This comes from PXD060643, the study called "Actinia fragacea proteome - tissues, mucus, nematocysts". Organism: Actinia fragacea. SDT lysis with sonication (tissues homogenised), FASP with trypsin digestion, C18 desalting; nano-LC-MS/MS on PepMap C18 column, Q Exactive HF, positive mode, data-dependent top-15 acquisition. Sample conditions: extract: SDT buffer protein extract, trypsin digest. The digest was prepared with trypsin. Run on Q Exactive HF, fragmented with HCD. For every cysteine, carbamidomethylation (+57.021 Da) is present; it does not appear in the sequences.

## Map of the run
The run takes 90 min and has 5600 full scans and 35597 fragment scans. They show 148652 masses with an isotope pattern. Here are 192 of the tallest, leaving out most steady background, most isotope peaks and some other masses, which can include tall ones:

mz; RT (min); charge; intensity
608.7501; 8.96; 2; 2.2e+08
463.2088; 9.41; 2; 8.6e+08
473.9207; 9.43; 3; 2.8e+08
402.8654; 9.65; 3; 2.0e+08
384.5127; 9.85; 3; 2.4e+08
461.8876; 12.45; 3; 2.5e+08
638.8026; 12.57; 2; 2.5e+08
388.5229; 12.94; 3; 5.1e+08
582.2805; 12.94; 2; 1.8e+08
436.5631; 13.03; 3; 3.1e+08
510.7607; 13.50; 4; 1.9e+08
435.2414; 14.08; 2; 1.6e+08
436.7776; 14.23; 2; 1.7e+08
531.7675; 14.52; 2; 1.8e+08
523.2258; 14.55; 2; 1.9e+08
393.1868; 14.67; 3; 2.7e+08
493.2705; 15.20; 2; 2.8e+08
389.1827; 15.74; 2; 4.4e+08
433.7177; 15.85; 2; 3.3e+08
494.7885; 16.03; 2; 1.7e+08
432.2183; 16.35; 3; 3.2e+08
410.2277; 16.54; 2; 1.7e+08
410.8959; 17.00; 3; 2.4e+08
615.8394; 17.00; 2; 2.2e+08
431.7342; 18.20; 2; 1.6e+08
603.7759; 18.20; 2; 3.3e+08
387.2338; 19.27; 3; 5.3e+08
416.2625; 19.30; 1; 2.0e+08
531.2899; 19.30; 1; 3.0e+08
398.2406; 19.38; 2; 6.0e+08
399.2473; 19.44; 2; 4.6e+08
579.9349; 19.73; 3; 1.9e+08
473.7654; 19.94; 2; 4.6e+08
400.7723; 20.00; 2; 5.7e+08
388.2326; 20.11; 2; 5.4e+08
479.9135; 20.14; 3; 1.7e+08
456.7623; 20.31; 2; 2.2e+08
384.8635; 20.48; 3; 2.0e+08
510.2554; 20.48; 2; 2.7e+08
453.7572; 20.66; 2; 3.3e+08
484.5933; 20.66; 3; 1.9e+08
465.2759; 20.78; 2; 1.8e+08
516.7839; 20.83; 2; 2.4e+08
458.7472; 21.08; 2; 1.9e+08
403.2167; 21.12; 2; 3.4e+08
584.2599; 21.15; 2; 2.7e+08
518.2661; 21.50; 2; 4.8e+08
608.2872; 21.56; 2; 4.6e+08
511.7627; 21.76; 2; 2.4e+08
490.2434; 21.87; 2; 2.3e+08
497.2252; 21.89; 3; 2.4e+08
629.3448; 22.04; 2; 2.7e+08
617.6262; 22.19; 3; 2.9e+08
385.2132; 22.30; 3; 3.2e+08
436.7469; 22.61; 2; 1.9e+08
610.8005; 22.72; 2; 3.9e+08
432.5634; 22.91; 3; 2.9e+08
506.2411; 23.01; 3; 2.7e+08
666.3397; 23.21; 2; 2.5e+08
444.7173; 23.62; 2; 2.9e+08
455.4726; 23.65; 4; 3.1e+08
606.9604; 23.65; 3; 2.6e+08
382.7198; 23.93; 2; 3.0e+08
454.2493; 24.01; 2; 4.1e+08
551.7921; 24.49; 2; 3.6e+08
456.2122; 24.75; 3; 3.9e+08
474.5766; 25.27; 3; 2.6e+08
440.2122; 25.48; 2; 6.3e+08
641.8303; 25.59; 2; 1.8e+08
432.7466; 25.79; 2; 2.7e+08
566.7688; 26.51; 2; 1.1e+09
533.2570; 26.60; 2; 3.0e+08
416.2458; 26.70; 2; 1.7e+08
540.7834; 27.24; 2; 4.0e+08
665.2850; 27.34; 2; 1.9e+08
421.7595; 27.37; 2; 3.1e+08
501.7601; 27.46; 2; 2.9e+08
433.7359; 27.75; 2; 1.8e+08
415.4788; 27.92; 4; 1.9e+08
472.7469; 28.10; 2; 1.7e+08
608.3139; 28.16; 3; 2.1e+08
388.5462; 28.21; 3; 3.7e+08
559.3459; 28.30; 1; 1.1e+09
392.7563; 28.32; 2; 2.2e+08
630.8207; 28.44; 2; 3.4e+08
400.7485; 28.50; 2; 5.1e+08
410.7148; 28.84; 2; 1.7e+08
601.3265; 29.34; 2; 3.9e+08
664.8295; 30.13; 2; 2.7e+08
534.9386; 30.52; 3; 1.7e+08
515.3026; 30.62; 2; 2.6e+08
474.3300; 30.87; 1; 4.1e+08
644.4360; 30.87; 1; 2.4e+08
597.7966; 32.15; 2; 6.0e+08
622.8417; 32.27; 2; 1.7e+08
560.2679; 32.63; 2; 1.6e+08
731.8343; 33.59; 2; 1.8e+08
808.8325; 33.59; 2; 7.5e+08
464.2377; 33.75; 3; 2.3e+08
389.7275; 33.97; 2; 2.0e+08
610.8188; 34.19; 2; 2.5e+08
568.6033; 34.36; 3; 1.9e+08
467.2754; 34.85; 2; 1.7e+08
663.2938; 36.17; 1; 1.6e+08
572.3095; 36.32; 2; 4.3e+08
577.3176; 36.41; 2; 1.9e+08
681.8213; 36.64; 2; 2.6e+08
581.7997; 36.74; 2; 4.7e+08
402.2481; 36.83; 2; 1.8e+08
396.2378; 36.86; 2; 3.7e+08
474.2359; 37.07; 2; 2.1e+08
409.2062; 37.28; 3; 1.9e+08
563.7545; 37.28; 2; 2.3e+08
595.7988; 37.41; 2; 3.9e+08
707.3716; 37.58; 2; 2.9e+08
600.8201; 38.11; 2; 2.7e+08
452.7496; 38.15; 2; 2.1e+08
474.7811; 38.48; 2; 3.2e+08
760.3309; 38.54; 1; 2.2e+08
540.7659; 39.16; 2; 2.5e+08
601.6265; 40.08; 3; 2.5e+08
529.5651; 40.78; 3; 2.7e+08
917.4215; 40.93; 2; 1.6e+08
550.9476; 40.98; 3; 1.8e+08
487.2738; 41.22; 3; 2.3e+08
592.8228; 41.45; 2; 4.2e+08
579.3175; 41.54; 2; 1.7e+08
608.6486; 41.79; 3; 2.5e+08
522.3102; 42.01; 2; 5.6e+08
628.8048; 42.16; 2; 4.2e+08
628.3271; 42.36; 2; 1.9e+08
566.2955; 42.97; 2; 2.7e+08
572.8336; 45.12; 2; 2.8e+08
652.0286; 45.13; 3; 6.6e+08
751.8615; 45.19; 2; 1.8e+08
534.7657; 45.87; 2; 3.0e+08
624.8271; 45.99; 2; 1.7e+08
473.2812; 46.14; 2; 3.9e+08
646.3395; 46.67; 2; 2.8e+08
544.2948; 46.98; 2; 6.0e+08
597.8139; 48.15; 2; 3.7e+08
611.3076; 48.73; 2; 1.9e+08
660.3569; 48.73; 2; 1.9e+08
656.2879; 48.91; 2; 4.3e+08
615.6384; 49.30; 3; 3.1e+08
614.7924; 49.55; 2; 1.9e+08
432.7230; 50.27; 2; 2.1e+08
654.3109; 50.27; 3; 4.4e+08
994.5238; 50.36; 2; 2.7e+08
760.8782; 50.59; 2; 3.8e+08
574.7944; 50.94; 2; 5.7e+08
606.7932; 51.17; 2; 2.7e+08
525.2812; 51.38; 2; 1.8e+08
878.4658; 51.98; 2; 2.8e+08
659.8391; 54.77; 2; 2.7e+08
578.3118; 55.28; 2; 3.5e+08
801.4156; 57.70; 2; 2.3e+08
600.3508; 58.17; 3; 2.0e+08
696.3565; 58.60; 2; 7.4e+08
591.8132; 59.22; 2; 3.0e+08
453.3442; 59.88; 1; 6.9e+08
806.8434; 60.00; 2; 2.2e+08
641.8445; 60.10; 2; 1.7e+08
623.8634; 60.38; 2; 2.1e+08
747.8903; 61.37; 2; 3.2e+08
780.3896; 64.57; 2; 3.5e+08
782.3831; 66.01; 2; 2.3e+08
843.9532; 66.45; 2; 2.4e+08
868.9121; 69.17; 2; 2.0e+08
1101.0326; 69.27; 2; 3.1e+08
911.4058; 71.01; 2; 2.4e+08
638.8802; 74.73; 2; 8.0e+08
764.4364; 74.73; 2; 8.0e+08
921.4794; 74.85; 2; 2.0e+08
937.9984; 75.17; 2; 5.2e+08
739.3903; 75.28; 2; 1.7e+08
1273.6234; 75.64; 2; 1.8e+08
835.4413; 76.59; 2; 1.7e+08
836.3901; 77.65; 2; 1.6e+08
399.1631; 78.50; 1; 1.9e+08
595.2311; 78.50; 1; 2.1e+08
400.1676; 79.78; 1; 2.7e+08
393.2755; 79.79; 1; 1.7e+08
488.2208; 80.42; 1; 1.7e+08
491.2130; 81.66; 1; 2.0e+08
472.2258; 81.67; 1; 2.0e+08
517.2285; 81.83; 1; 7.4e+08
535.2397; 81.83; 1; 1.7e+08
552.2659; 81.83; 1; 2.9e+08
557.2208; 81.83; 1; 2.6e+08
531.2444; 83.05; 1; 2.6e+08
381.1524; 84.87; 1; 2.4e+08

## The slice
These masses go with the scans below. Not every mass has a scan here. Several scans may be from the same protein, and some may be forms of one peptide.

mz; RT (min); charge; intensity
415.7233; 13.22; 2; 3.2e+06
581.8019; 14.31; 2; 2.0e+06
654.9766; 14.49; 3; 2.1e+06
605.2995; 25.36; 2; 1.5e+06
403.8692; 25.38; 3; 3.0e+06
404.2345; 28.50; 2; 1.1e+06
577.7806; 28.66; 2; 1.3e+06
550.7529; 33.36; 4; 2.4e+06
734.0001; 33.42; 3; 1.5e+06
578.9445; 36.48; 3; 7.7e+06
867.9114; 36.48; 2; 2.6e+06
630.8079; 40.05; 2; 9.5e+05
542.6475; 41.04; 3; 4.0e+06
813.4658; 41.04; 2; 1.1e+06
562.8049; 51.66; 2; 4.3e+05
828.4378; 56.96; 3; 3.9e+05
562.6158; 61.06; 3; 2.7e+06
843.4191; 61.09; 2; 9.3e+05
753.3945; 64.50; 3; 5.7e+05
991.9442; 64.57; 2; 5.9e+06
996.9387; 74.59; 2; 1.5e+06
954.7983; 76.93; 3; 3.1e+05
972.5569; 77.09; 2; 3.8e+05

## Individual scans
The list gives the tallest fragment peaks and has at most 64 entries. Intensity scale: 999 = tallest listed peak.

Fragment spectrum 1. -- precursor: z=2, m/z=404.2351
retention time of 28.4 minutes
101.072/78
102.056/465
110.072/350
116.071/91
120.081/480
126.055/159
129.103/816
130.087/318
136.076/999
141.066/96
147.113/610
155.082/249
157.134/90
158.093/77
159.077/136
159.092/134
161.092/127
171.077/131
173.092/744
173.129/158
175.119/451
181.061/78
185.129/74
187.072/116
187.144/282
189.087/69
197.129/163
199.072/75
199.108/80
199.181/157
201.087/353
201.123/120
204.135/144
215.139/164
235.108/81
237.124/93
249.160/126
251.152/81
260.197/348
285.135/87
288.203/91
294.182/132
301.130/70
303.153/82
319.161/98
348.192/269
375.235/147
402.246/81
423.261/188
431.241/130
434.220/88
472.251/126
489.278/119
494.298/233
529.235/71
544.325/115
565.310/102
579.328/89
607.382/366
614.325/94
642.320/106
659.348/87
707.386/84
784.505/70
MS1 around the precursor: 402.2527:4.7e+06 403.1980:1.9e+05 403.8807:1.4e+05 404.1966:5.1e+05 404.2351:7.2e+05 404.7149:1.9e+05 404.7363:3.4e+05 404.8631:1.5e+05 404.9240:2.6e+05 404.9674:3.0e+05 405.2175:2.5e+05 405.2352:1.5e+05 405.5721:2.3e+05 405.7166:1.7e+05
Marked peaks: none made
Top candidate: none found

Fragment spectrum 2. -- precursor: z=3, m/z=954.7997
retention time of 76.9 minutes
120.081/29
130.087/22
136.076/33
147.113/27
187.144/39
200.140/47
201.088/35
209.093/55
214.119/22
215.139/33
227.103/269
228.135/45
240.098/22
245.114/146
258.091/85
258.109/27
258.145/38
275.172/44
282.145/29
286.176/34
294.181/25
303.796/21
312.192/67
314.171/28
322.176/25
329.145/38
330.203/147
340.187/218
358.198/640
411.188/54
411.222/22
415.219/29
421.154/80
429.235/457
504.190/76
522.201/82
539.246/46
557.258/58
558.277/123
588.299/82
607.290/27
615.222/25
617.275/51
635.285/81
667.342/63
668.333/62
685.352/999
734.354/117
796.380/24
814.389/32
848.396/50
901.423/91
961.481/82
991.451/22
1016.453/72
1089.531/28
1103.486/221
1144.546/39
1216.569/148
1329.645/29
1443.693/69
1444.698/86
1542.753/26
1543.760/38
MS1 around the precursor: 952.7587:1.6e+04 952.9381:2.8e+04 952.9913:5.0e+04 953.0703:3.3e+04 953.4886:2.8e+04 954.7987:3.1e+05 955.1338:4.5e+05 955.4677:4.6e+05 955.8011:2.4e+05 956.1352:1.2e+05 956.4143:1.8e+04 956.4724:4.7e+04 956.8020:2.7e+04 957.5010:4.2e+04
Marked peaks: 147.113 -> y1; 275.172 -> y2; 588.299 -> y5; 685.352 -> y6; 814.389 -> y7; 901.423 -> y8; 1016.453 -> y9; 1103.486 -> y10; 1216.569 -> y11; 1329.645 -> y12; 1443.693 -> y13; 1542.753 -> y14; 245.114 -> b2; 358.198 -> b3; 429.235 -> b4; 558.277 -> b5; 130.087 -> y1-NH3; 258.145 -> y2-NH3; 667.342 -> y6-H2O; 796.380 -> y7-H2O; 1144.546 -> y20-NH3++; 227.103 -> b2-H2O; 340.187 -> b3-H2O; 411.222 -> b4-H2O; 330.203 -> a3; 187.144 -> internal TL-CO; 200.140 -> internal NI-CO; 201.088 -> internal AE; 214.119 -> internal VN; 215.139 -> internal TL; 228.135 -> internal NI; 240.098 -> internal EQ-H2O; 258.091 -> internal PC; 258.109 -> internal EQ; 282.145 -> internal PPS; 286.176 -> internal TLA; 314.171 -> internal LAE; 329.145 -> internal AEQ; 411.188 -> internal SEPP; 415.219 -> internal TLAE; 421.154 -> internal PCY; 522.201 -> internal PCYT; 539.246 -> internal PPSEQ; 635.285 -> internal PCYTL; 734.354 -> internal PCYTLV; 136.076 -> Y immonium; 1444.698 -> y13 13C; 1543.760 -> y14 13C
Top candidate: (+42.01)-TTLAEQPCYTLVNILSDSEPPSEQK
Match probability: 0.99
From: Coatomer subunit beta (LOC116298079, A0A6P8IBR2, Actinia tenebrosa)

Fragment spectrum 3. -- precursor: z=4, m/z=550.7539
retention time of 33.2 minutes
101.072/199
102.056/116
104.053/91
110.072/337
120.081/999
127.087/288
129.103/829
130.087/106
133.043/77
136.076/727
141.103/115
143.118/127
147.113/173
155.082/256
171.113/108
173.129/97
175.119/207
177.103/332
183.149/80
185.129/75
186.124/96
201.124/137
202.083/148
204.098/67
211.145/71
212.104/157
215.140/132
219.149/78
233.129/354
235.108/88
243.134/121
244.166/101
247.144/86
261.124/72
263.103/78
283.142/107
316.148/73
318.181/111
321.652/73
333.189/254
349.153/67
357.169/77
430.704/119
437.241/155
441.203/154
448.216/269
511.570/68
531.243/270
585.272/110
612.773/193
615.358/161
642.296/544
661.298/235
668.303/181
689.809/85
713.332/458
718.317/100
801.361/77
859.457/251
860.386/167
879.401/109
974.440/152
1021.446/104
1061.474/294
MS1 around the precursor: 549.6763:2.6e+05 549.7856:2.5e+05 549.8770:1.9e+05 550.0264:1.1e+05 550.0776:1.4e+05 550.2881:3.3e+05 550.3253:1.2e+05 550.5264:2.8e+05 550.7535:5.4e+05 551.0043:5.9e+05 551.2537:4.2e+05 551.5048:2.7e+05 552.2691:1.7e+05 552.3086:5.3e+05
Marked peaks: 175.119 -> y1; 333.189 -> y3; 585.272 -> y5; 642.296 -> y6; 321.652 -> y6++; 713.332 -> y7; 357.169 -> y7++; 430.704 -> y8++; 974.440 -> y9; 1061.474 -> y10; 531.243 -> y10++; 612.773 -> y11++; 661.298 -> y12++; 441.203 -> y12+++; 689.809 -> y13++; 718.317 -> y14++; 511.570 -> y15+++; 186.124 -> b2; 448.216 -> b4; 668.303 -> b6; 879.401 -> b9; 283.142 -> b3-H2O; 127.087 -> internal GP-CO; 155.082 -> internal GP; 202.083 -> internal SN; 212.104 -> internal GPG; 233.129 -> internal PY-CO; 235.108 -> internal DF-CO; 261.124 -> internal PY; 263.103 -> internal DF; 349.153 -> internal SNF; 110.072 -> H immonium; 120.081 -> F immonium; 136.076 -> Y immonium
Top candidate: GKDFYGPGGPYSNFAGHDASR
Match probability: 0.99
From: Membrane-associated progesterone receptor component 1-like (LOC116289584, A0A6P8HII7, Actinia tenebrosa)

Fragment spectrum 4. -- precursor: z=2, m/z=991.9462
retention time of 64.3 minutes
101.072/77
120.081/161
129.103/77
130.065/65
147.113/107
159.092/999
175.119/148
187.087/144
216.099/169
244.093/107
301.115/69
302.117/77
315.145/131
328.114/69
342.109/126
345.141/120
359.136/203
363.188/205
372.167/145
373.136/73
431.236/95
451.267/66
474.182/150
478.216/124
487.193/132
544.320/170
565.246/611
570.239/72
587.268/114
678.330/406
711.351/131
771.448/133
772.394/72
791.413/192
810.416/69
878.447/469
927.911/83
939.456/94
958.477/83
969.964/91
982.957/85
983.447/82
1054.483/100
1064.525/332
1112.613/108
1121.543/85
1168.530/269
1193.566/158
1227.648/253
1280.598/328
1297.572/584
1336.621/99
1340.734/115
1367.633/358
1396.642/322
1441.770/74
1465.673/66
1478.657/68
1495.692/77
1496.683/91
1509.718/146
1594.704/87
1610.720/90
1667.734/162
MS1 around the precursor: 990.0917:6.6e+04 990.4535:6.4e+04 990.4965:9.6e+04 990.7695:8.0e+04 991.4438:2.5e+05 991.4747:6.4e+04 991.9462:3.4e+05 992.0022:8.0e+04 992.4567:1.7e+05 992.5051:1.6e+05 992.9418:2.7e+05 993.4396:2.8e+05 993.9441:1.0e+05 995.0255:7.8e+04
Marked peaks: 175.119 -> y1; 451.267 -> y3; 711.351 -> y5; 810.416 -> y6; 939.456 -> y7; 1054.483 -> y8; 1168.530 -> y9; 1297.572 -> y10; 1396.642 -> y11; 1509.718 -> y12; 216.099 -> b2; 345.141 -> b3; 474.182 -> b4; 587.268 -> b5; 328.114 -> b3-NH3; 570.239 -> b5-NH3; 982.957 -> precursor-H2O++; 983.447 -> precursor-NH3++; 373.136 -> internal NEE
Top candidate: TNEELVENDEVMEYLR
Match probability: 0.90
From: Uncharacterized protein LOC116287358 isoform X1 (LOC116287358, A0A6P8H366, Actinia tenebrosa)

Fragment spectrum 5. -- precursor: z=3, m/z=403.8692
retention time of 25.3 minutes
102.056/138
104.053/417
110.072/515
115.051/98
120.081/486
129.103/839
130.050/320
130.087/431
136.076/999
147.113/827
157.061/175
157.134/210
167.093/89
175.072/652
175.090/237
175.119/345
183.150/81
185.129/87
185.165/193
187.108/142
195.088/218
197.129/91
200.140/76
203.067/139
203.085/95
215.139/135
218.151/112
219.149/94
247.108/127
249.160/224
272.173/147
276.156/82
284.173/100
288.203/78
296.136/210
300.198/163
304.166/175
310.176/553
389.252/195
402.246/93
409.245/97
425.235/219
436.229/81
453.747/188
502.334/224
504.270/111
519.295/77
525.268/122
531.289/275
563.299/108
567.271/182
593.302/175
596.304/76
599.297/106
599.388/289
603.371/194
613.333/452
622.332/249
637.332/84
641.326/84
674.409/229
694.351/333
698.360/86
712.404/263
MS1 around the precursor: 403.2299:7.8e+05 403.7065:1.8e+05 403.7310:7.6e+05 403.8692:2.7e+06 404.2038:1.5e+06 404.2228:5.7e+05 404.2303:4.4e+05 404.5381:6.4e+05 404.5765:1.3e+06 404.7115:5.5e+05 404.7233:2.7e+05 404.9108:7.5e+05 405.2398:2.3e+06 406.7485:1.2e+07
Marked peaks: 147.113 -> y1; 310.176 -> y2; 409.245 -> y3; 613.333 -> y5; 712.404 -> y6; 425.235 -> y7++; 453.747 -> y8++; 504.270 -> y9++; 203.067 -> b2; 129.103 -> y1-H2O; 130.087 -> y1-NH3; 596.304 -> y5-NH3; 175.072 -> a2; 167.093 -> internal GH-CO; 195.088 -> internal GH; 296.136 -> internal TGH; 304.166 -> internal VGF; 110.072 -> H immonium; 120.081 -> F immonium; 136.076 -> Y immonium
Top candidate: DSTGHVGFVYK
Match probability: 0.99
From: Syntenin-1-like (LOC116303745, A0A6P8IQJ3, Actinia tenebrosa)

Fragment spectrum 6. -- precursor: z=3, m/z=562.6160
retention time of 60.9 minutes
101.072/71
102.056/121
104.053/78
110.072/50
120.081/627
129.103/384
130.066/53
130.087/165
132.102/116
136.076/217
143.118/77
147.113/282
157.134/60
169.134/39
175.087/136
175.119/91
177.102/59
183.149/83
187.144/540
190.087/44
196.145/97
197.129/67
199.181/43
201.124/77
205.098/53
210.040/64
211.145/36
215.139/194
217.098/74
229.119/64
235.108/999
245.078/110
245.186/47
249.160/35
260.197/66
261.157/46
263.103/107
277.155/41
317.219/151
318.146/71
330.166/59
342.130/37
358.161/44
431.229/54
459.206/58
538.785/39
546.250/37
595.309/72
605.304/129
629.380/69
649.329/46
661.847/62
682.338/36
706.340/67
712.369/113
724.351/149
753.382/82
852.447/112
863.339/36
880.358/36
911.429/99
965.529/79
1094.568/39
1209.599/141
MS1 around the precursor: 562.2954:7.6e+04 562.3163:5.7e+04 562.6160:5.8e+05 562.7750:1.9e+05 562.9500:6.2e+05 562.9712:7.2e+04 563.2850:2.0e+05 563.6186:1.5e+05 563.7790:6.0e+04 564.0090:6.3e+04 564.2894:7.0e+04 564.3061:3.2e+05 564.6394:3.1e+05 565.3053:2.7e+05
Marked peaks: 147.113 -> y1; 260.197 -> y2; 317.219 -> y3; 595.309 -> y5; 724.351 -> y6; 852.447 -> y7; 965.529 -> y8; 1094.568 -> y9; 1209.599 -> y10; 605.304 -> y10++; 661.847 -> y11++; 712.369 -> y12++; 263.103 -> b2; 129.103 -> y1-H2O; 130.087 -> y1-NH3; 706.340 -> y6-H2O; 538.785 -> y9-H2O++; 235.108 -> a2; 187.144 -> internal TI-CO; 197.129 -> internal TI-H2O; 201.124 -> internal ID-CO; 215.139 -> internal TI; 229.119 -> internal ID; 245.078 -> internal DE; 330.166 -> internal TID; 358.161 -> internal IDE; 459.206 -> internal TIDE; 102.056 -> E immonium; 120.081 -> F immonium; 136.076 -> Y immonium
Top candidate: DFTIDELKEYDGIK
Match probability: 0.99
From: Membrane-associated progesterone receptor component 1-like (LOC116289584, A0A6P8HII7, Actinia tenebrosa)

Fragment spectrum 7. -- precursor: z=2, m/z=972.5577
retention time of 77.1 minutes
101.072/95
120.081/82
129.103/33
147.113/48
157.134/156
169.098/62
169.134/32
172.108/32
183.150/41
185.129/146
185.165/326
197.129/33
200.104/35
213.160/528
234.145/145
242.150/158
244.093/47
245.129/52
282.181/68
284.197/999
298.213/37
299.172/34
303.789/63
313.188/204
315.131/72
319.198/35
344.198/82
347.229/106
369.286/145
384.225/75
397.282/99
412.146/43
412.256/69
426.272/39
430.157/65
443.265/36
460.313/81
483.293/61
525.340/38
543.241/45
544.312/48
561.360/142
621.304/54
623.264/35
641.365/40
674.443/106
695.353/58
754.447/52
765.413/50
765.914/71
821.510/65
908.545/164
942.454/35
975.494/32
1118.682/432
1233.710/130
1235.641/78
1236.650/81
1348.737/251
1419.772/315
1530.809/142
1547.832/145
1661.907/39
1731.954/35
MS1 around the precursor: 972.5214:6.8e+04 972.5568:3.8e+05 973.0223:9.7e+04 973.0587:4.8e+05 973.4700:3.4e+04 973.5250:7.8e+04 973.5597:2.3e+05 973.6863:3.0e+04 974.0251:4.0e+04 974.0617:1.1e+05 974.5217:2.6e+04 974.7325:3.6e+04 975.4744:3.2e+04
Marked peaks: 147.113 -> y1; 234.145 -> y2; 347.229 -> y3; 460.313 -> y4; 561.360 -> y5; 674.443 -> y6; 821.510 -> y7; 908.545 -> y8; 1118.682 -> y10; 1233.710 -> y11; 1348.737 -> y12; 1419.772 -> y13; 1547.832 -> y14; 1731.954 -> y16; 213.160 -> b2; 284.197 -> b3; 397.282 -> b4; 525.340 -> b5; 129.103 -> y1-H2O; 1530.809 -> y14-NH3; 765.413 -> y14-H2O++; 765.914 -> y14-NH3++; 185.165 -> a2; 369.286 -> a4; 157.134 -> internal IA-CO; 172.108 -> internal QA-CO; 185.129 -> internal IA; 200.104 -> internal QA; 242.150 -> internal IQ; 298.213 -> internal IAI; 313.188 -> internal AIQ; 315.131 -> internal QAD; 384.225 -> internal AIQA; 426.272 -> internal IAIQ; 430.157 -> internal QADD; 101.072 -> Q immonium; 120.081 -> F immonium
Top candidate: VIAIQADDPISFLTLLSK
Match probability: 0.99
From: Coatomer subunit beta (LOC116298079, A0A6P8IBR2, Actinia tenebrosa)

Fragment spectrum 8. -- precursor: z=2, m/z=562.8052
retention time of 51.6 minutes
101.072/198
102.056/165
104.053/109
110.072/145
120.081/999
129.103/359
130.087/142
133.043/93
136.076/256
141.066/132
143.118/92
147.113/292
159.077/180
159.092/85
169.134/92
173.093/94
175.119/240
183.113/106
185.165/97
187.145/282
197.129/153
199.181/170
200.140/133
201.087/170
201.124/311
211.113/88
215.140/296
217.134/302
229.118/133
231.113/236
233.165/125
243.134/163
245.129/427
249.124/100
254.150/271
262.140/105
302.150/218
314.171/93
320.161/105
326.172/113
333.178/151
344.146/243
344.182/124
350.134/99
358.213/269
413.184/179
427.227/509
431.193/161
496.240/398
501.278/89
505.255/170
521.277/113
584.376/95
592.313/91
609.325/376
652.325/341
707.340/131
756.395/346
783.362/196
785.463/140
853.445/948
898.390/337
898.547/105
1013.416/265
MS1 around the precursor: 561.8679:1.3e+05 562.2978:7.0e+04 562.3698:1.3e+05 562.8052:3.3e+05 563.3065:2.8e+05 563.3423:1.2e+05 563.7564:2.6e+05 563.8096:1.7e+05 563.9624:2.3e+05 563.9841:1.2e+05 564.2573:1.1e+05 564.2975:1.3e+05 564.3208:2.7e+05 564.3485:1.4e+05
Marked peaks: 147.113 -> y1; 262.140 -> y2; 333.178 -> y3; 496.240 -> y4; 609.325 -> y5; 756.395 -> y6; 853.445 -> y7; 427.227 -> y7++; 159.077 -> b2; 129.103 -> y1-H2O; 130.087 -> y1-NH3; 141.066 -> b2-H2O; 254.150 -> b3-H2O; 350.134 -> internal YAD; 358.213 -> internal LPF; 521.277 -> internal PFIY; 592.313 -> internal PFIYA; 707.340 -> internal PFIYAD; 120.081 -> F immonium; 136.076 -> Y immonium
Top candidate: GTLPFIYADK
Match probability: 0.99
From: Brefeldin A-inhibited guanine nucleotide-exchange protein 1-like (LOC116287893, A0A6P8H241, Actinia tenebrosa)

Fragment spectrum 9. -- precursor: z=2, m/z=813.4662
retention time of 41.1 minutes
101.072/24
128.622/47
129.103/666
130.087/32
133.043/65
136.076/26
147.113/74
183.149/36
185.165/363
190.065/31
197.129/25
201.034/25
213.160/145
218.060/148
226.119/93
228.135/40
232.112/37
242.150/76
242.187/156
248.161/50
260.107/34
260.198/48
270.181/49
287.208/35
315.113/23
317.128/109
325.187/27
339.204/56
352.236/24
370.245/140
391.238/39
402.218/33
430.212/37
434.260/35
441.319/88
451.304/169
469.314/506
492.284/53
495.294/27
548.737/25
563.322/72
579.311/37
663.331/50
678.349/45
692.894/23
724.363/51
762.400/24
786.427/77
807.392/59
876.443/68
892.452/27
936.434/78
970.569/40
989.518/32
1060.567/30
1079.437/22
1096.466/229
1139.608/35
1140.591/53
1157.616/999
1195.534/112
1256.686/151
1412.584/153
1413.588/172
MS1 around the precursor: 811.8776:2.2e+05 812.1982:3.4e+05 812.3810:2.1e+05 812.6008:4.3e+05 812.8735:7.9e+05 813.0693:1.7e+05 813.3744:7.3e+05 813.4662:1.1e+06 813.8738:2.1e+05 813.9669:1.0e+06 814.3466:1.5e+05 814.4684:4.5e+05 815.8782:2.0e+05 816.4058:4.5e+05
Marked peaks: 147.113 -> y1; 248.161 -> y2; 434.260 -> y4; 663.331 -> y6; 762.400 -> y7; 876.443 -> y8; 989.518 -> y9; 1060.567 -> y10; 1157.616 -> y11; 579.311 -> y11++; 1256.686 -> y12; 692.894 -> y13++; 242.150 -> b3; 370.245 -> b4; 469.314 -> b5; 129.103 -> y1-H2O; 130.087 -> y1-NH3; 430.212 -> y8-NH3++; 1139.608 -> y11-H2O; 1140.591 -> y11-NH3; 352.236 -> b4-H2O; 451.304 -> b5-H2O; 101.072 -> a2; 441.319 -> a5; 197.129 -> internal VP; 228.135 -> internal IN; 242.187 -> internal LK; 495.294 -> internal PAINV
Top candidate: GALKVPAINVNDSVTK
Match probability: 0.99
From: Adenosylhomocysteinase (LOC116299112, A0A6P8I4X0, Actinia tenebrosa)
Apparently also in the isolation window: IVGCVCEEDATMIK (2+), giving 213.160 -> b2; 260.198 -> y2; 270.181 -> b3; 391.238 -> y3; 492.284 -> y4; 563.322 -> y5; 678.349 -> y6; 807.392 -> y7; 936.434 -> y8; 1096.466 -> y9; 1195.534 -> y10; 1412.584 -> y12

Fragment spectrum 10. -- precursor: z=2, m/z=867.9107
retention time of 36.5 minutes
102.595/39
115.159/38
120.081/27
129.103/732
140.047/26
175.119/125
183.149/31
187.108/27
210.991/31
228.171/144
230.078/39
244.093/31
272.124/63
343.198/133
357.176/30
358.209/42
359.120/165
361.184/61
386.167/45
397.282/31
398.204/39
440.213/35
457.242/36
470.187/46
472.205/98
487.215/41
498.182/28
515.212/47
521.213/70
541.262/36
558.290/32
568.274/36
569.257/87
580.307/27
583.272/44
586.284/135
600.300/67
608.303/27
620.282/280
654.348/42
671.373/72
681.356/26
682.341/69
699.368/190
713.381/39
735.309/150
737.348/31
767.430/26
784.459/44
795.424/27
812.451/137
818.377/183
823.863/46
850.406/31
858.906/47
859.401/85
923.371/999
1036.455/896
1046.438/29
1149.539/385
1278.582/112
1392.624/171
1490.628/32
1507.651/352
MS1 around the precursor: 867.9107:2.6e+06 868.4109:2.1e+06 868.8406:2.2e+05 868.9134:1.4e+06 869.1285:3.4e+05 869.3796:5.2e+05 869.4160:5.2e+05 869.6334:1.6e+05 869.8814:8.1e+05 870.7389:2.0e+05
Marked peaks: 175.119 -> y1; 361.184 -> y3; 521.213 -> y4; 620.282 -> y5; 735.309 -> y6; 923.371 -> y8; 1036.455 -> y9; 1149.539 -> y10; 1278.582 -> y11; 1392.624 -> y12; 1507.651 -> y13; 818.377 -> y14++; 228.171 -> b2; 343.198 -> b3; 457.242 -> b4; 586.284 -> b5; 699.368 -> b6; 812.451 -> b7; 1490.628 -> y13-NH3; 440.213 -> b4-NH3; 568.274 -> b5-H2O; 569.257 -> b5-NH3; 681.356 -> b6-H2O; 682.341 -> b6-NH3; 795.424 -> b7-NH3; 558.290 -> a5; 671.373 -> a6; 784.459 -> a7; 858.906 -> precursor-H2O++; 859.401 -> precursor-NH3++; 230.078 -> internal DN; 244.093 -> internal NE; 357.176 -> internal NEI; 359.120 -> internal DNE; 472.205 -> internal DNEI; 487.215 -> internal KDNE
Top candidate: VKDNEIIGMDVCGER
Match probability: 0.99
From: Uncharacterized protein LOC116296656 (LOC116296656, A0A6P8I6C6, Actinia tenebrosa)

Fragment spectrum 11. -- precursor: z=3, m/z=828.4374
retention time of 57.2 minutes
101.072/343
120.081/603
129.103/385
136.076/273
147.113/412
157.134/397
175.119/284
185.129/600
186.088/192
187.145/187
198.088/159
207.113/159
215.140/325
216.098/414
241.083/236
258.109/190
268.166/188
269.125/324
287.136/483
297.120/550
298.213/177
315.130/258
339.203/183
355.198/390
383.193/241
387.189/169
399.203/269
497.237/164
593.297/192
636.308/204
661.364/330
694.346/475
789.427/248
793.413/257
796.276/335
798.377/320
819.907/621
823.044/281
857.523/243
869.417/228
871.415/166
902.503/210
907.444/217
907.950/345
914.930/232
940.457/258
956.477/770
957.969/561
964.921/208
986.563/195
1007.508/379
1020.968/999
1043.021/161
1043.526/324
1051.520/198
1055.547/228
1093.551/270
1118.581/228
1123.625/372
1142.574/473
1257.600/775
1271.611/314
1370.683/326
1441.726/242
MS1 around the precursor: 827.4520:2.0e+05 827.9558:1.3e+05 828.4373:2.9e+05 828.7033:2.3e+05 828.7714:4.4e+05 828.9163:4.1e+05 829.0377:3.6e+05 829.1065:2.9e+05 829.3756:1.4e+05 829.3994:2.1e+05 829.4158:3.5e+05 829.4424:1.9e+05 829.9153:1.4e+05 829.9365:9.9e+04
Marked peaks: 175.119 -> y1; 857.523 -> y8; 986.563 -> y9; 1123.625 -> y10; 907.444 -> y16++; 957.969 -> y17++; 1007.508 -> y18++; 1043.021 -> y19++; 1093.551 -> y20++; 185.129 -> b2; 298.213 -> b3; 940.457 -> b18-H2O++; 157.134 -> a2; 101.072 -> Q immonium; 907.950 -> y16++ 13C; 1043.526 -> y19++ 13C
Top candidate: ALLTAVTSNTCEVHEGTLLQAVR
Match probability: 0.90
From: Brefeldin A-inhibited guanine nucleotide-exchange protein 1-like (LOC116287893, A0A6P8H241, Actinia tenebrosa)

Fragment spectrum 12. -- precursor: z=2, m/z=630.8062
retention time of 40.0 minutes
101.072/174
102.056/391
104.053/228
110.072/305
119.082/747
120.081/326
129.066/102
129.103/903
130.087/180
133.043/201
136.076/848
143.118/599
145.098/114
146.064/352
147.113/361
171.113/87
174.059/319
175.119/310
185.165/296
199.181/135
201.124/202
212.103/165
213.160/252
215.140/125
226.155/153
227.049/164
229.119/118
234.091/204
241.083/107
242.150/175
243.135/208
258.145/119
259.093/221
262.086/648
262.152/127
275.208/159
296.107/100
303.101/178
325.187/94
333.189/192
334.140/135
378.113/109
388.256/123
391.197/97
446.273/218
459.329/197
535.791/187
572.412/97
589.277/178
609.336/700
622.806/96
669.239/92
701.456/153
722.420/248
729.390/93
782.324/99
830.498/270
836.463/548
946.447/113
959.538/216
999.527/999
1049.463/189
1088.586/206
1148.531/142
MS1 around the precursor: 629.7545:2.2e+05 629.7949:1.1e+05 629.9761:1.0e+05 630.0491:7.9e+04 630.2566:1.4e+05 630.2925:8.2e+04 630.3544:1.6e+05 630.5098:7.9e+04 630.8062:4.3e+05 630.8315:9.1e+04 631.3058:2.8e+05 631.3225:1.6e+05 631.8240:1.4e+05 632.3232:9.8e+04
Marked peaks: 175.119 -> y1; 262.152 -> y2; 333.189 -> y3; 446.273 -> y4; 609.336 -> y5; 722.420 -> y6; 836.463 -> y7; 999.527 -> y8; 262.086 -> b2; 234.091 -> a2; 391.197 -> internal YNI; 133.043 -> C(cam) immonium; 136.076 -> Y immonium
Top candidate: TCYNIYLASR
Match probability: 0.99
From: Brefeldin A-inhibited guanine nucleotide-exchange protein 1-like (LOC116287893, A0A6P8H241, Actinia tenebrosa)

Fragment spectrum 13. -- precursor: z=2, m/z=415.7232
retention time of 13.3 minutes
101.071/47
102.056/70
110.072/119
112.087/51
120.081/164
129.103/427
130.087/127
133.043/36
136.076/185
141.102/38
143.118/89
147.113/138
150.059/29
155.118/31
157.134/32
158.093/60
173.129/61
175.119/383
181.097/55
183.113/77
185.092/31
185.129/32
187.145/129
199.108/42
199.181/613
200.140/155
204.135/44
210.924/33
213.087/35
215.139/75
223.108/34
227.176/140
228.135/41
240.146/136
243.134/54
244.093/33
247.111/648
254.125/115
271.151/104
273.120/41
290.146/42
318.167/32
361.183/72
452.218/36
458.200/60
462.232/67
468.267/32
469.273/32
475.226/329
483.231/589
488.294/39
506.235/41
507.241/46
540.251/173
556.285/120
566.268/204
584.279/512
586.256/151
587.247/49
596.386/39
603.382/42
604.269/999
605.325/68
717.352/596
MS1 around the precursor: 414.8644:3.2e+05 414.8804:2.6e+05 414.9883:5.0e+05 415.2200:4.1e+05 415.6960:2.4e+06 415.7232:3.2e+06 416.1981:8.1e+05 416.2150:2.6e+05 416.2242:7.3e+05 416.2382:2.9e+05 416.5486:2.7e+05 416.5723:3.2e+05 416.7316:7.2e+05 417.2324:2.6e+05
Marked peaks: 175.119 -> y1; 290.146 -> y2; 361.183 -> y3; 475.226 -> y4; 604.269 -> y5; 717.352 -> y6; 227.176 -> b2; 158.093 -> y1-NH3; 273.120 -> y2-NH3; 458.200 -> y4-NH3; 586.256 -> y5-H2O; 587.247 -> y5-NH3; 199.181 -> a2; 102.056 -> E immonium; 112.087 -> R-NH3 immonium
Top candidate: ILENADR
Match probability: 0.99
From: Syntenin-1-like (LOC116303745, A0A6P8IQJ3, Actinia tenebrosa)

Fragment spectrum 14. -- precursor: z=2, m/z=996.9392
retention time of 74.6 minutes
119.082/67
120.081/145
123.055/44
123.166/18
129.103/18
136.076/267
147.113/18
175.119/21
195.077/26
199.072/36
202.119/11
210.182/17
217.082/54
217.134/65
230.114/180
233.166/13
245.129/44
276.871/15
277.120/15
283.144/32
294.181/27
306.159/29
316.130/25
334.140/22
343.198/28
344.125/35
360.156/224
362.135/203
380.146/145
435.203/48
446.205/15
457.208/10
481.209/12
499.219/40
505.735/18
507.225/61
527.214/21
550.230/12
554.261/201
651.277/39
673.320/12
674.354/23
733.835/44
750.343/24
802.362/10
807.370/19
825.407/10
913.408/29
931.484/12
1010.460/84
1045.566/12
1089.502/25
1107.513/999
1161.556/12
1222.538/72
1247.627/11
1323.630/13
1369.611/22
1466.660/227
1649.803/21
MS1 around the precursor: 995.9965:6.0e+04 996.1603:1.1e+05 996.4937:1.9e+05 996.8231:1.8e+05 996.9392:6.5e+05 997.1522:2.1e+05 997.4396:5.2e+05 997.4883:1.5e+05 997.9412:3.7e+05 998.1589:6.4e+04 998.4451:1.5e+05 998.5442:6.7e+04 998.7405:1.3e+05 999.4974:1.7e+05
Marked peaks: none made
Top candidate: no peptide assigned

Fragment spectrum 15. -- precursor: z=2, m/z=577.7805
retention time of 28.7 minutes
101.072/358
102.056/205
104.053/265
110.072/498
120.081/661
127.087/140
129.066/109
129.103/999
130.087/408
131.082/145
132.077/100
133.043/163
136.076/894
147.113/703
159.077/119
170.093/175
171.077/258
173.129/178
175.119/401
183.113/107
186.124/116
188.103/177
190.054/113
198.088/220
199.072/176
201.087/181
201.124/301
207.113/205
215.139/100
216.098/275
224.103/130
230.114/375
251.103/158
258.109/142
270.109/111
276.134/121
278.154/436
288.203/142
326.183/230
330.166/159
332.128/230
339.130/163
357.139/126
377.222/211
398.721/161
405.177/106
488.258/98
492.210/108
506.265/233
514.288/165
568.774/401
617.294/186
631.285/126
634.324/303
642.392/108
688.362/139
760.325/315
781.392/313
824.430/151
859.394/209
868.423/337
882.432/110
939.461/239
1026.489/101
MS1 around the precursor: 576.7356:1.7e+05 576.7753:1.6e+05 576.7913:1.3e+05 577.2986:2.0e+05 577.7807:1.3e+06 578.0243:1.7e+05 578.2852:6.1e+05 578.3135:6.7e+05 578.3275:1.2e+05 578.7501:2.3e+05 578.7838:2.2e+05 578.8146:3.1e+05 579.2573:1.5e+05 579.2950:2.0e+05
Marked peaks: 147.113 -> y1; 278.154 -> y2; 377.222 -> y3; 506.265 -> y4; 634.324 -> y5; 781.392 -> y6; 868.423 -> y7; 939.461 -> y8; 1026.489 -> y9; 216.098 -> b2; 129.103 -> y1-H2O; 130.087 -> y1-NH3; 488.258 -> y4-H2O; 617.294 -> y5-NH3; 198.088 -> b2-H2O; 199.072 -> b2-NH3; 270.109 -> b3-NH3; 357.139 -> b4-NH3; 631.285 -> b6-H2O; 760.325 -> b7-H2O; 859.394 -> b8-H2O; 101.072 -> a1; 188.103 -> a2; 568.774 -> precursor-H2O++; 131.082 -> internal SA-CO; 159.077 -> internal SA; 230.114 -> internal QE-CO; 258.109 -> internal QE; 276.134 -> internal FQ; 405.177 -> internal FQE; 492.210 -> internal SFQE; 102.056 -> E immonium; 104.053 -> M immonium; 120.081 -> F immonium
Top candidate: QSASFQEVMK
Match probability: 0.99
From: Uncharacterized protein LOC116287358 isoform X1 (LOC116287358, A0A6P8H366, Actinia tenebrosa)

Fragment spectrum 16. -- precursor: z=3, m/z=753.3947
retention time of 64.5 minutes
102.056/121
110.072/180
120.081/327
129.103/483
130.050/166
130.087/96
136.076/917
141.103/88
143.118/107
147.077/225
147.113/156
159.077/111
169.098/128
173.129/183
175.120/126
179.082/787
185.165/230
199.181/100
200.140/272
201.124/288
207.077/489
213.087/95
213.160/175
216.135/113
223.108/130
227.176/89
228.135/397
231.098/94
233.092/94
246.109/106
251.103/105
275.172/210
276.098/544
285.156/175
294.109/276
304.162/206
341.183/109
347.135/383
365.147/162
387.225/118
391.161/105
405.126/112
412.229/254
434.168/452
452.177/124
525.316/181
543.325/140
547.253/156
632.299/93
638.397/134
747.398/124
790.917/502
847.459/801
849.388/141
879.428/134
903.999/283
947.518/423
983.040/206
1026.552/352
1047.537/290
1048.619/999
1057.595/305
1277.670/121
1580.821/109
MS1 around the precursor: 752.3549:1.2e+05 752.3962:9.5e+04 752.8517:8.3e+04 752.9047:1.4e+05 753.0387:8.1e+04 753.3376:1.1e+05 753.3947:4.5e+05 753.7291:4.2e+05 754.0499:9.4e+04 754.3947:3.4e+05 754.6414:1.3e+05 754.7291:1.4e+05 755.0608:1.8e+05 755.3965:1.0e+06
Marked peaks: 147.113 -> y1; 275.172 -> y3; 412.229 -> y4; 525.316 -> y5; 638.397 -> y6; 1048.619 -> y10; 747.398 -> y14++; 1580.821 -> y15; 790.917 -> y15++; 847.459 -> y16++; 903.999 -> y17++; 947.518 -> y18++; 983.040 -> y19++; 1026.552 -> y20++; 207.077 -> b1; 294.109 -> b2; 365.147 -> b3; 452.177 -> b4; 129.103 -> y1-H2O; 130.087 -> y1-NH3; 200.140 -> y2-H2O; 201.124 -> y2-NH3; 276.098 -> b2-H2O; 347.135 -> b3-H2O; 434.168 -> b4-H2O; 547.253 -> b5-H2O; 1047.537 -> b20-H2O++; 179.082 -> a1; 141.103 -> internal PA-CO; 159.077 -> internal SA; 169.098 -> internal PA; 199.181 -> internal II-CO; 216.135 -> internal SK; 227.176 -> internal II; 246.109 -> internal SAS; 405.126 -> internal SDDS; 102.056 -> E immonium; 110.072 -> H immonium; 136.076 -> Y immonium
Top candidate: (+43.01)-YSASIISDDSKPAELLLHGAK
Match probability: 0.90
From: Uncharacterized protein LOC116296656 (LOC116296656, A0A6P8I6C6, Actinia tenebrosa)

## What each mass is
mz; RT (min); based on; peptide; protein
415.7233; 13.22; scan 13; ILENADR; Syntenin-1-like (A0A6P8IQJ3)
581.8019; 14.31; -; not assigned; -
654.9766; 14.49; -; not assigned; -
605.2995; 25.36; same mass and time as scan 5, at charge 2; DSTGHVGFVYK; Syntenin-1-like (A0A6P8IQJ3)
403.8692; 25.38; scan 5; DSTGHVGFVYK; Syntenin-1-like (A0A6P8IQJ3)
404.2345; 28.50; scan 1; not assigned; -
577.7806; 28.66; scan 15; QSASFQEVMK; Uncharacterized protein LOC116287358 isoform X1 (A0A6P8H366)
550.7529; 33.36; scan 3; GKDFYGPGGPYSNFAGHDASR; Membrane-associated progesterone receptor component 1-like (A0A6P8HII7)
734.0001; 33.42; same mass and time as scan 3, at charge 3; GKDFYGPGGPYSNFAGHDASR; Membrane-associated progesterone receptor component 1-like (A0A6P8HII7)
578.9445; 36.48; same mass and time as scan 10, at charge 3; VKDNEIIGMDVCGER; Uncharacterized protein LOC116296656 (A0A6P8I6C6)
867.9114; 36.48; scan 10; VKDNEIIGMDVCGER; Uncharacterized protein LOC116296656 (A0A6P8I6C6)
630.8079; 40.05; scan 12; TCYNIYLASR; Brefeldin A-inhibited guanine nucleotide-exchange protein 1-like (A0A6P8H241)
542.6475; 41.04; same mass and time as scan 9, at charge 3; GALKVPAINVNDSVTK; Adenosylhomocysteinase (A0A6P8I4X0)
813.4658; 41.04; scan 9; GALKVPAINVNDSVTK; Adenosylhomocysteinase (A0A6P8I4X0)
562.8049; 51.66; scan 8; GTLPFIYADK; Brefeldin A-inhibited guanine nucleotide-exchange protein 1-like (A0A6P8H241)
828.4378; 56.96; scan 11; ALLTAVTSNTCEVHEGTLLQAVR; Brefeldin A-inhibited guanine nucleotide-exchange protein 1-like (A0A6P8H241)
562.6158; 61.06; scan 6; DFTIDELKEYDGIK; Membrane-associated progesterone receptor component 1-like (A0A6P8HII7)
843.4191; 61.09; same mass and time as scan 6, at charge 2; DFTIDELKEYDGIK; Membrane-associated progesterone receptor component 1-like (A0A6P8HII7)
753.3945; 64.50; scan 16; (+43.01)-YSASIISDDSKPAELLLHGAK; Uncharacterized protein LOC116296656 (A0A6P8I6C6)
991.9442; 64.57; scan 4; TNEELVENDEVMEYLR; Uncharacterized protein LOC116287358 isoform X1 (A0A6P8H366)
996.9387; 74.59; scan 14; not assigned; -
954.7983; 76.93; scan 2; (+42.01)-TTLAEQPCYTLVNILSDSEPPSEQK; Coatomer subunit beta (A0A6P8IBR2)
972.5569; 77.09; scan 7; VIAIQADDPISFLTLLSK; Coatomer subunit beta (A0A6P8IBR2)

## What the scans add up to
- Scans 2 and 7: 2 peptides of Coatomer subunit beta (LOC116298079, A0A6P8IBR2, Actinia tenebrosa). These scans cover residues 2-26 and 671-688 of its 959 residues.
- Scans 3 and 6: 2 peptides of Membrane-associated progesterone receptor component 1-like (LOC116289584, A0A6P8HII7, Actinia tenebrosa). These scans cover residues 60-73 and 91-111 of its 185 residues.
- Scans 4 and 15: 2 peptides of Uncharacterized protein LOC116287358 isoform X1 (LOC116287358, A0A6P8H366, Actinia tenebrosa). These scans cover residues 81-90 and 568-583 of its 942 residues.
- Scans 5 and 13: 2 peptides of Syntenin-1-like (LOC116303745, A0A6P8IQJ3, Actinia tenebrosa). These scans cover residues 209-219 and 262-268 of its 303 residues.
- Scans 8, 11 and 12: 3 peptides of Brefeldin A-inhibited guanine nucleotide-exchange protein 1-like (LOC116287893, A0A6P8H241, Actinia tenebrosa). These scans cover residues 67-76 and 151-183 of its 1965 residues.
- Scans 10 and 16: 2 peptides of Uncharacterized protein LOC116296656 (LOC116296656, A0A6P8I6C6, Actinia tenebrosa). These scans cover residues 61-81 and 96-110 of its 115 residues.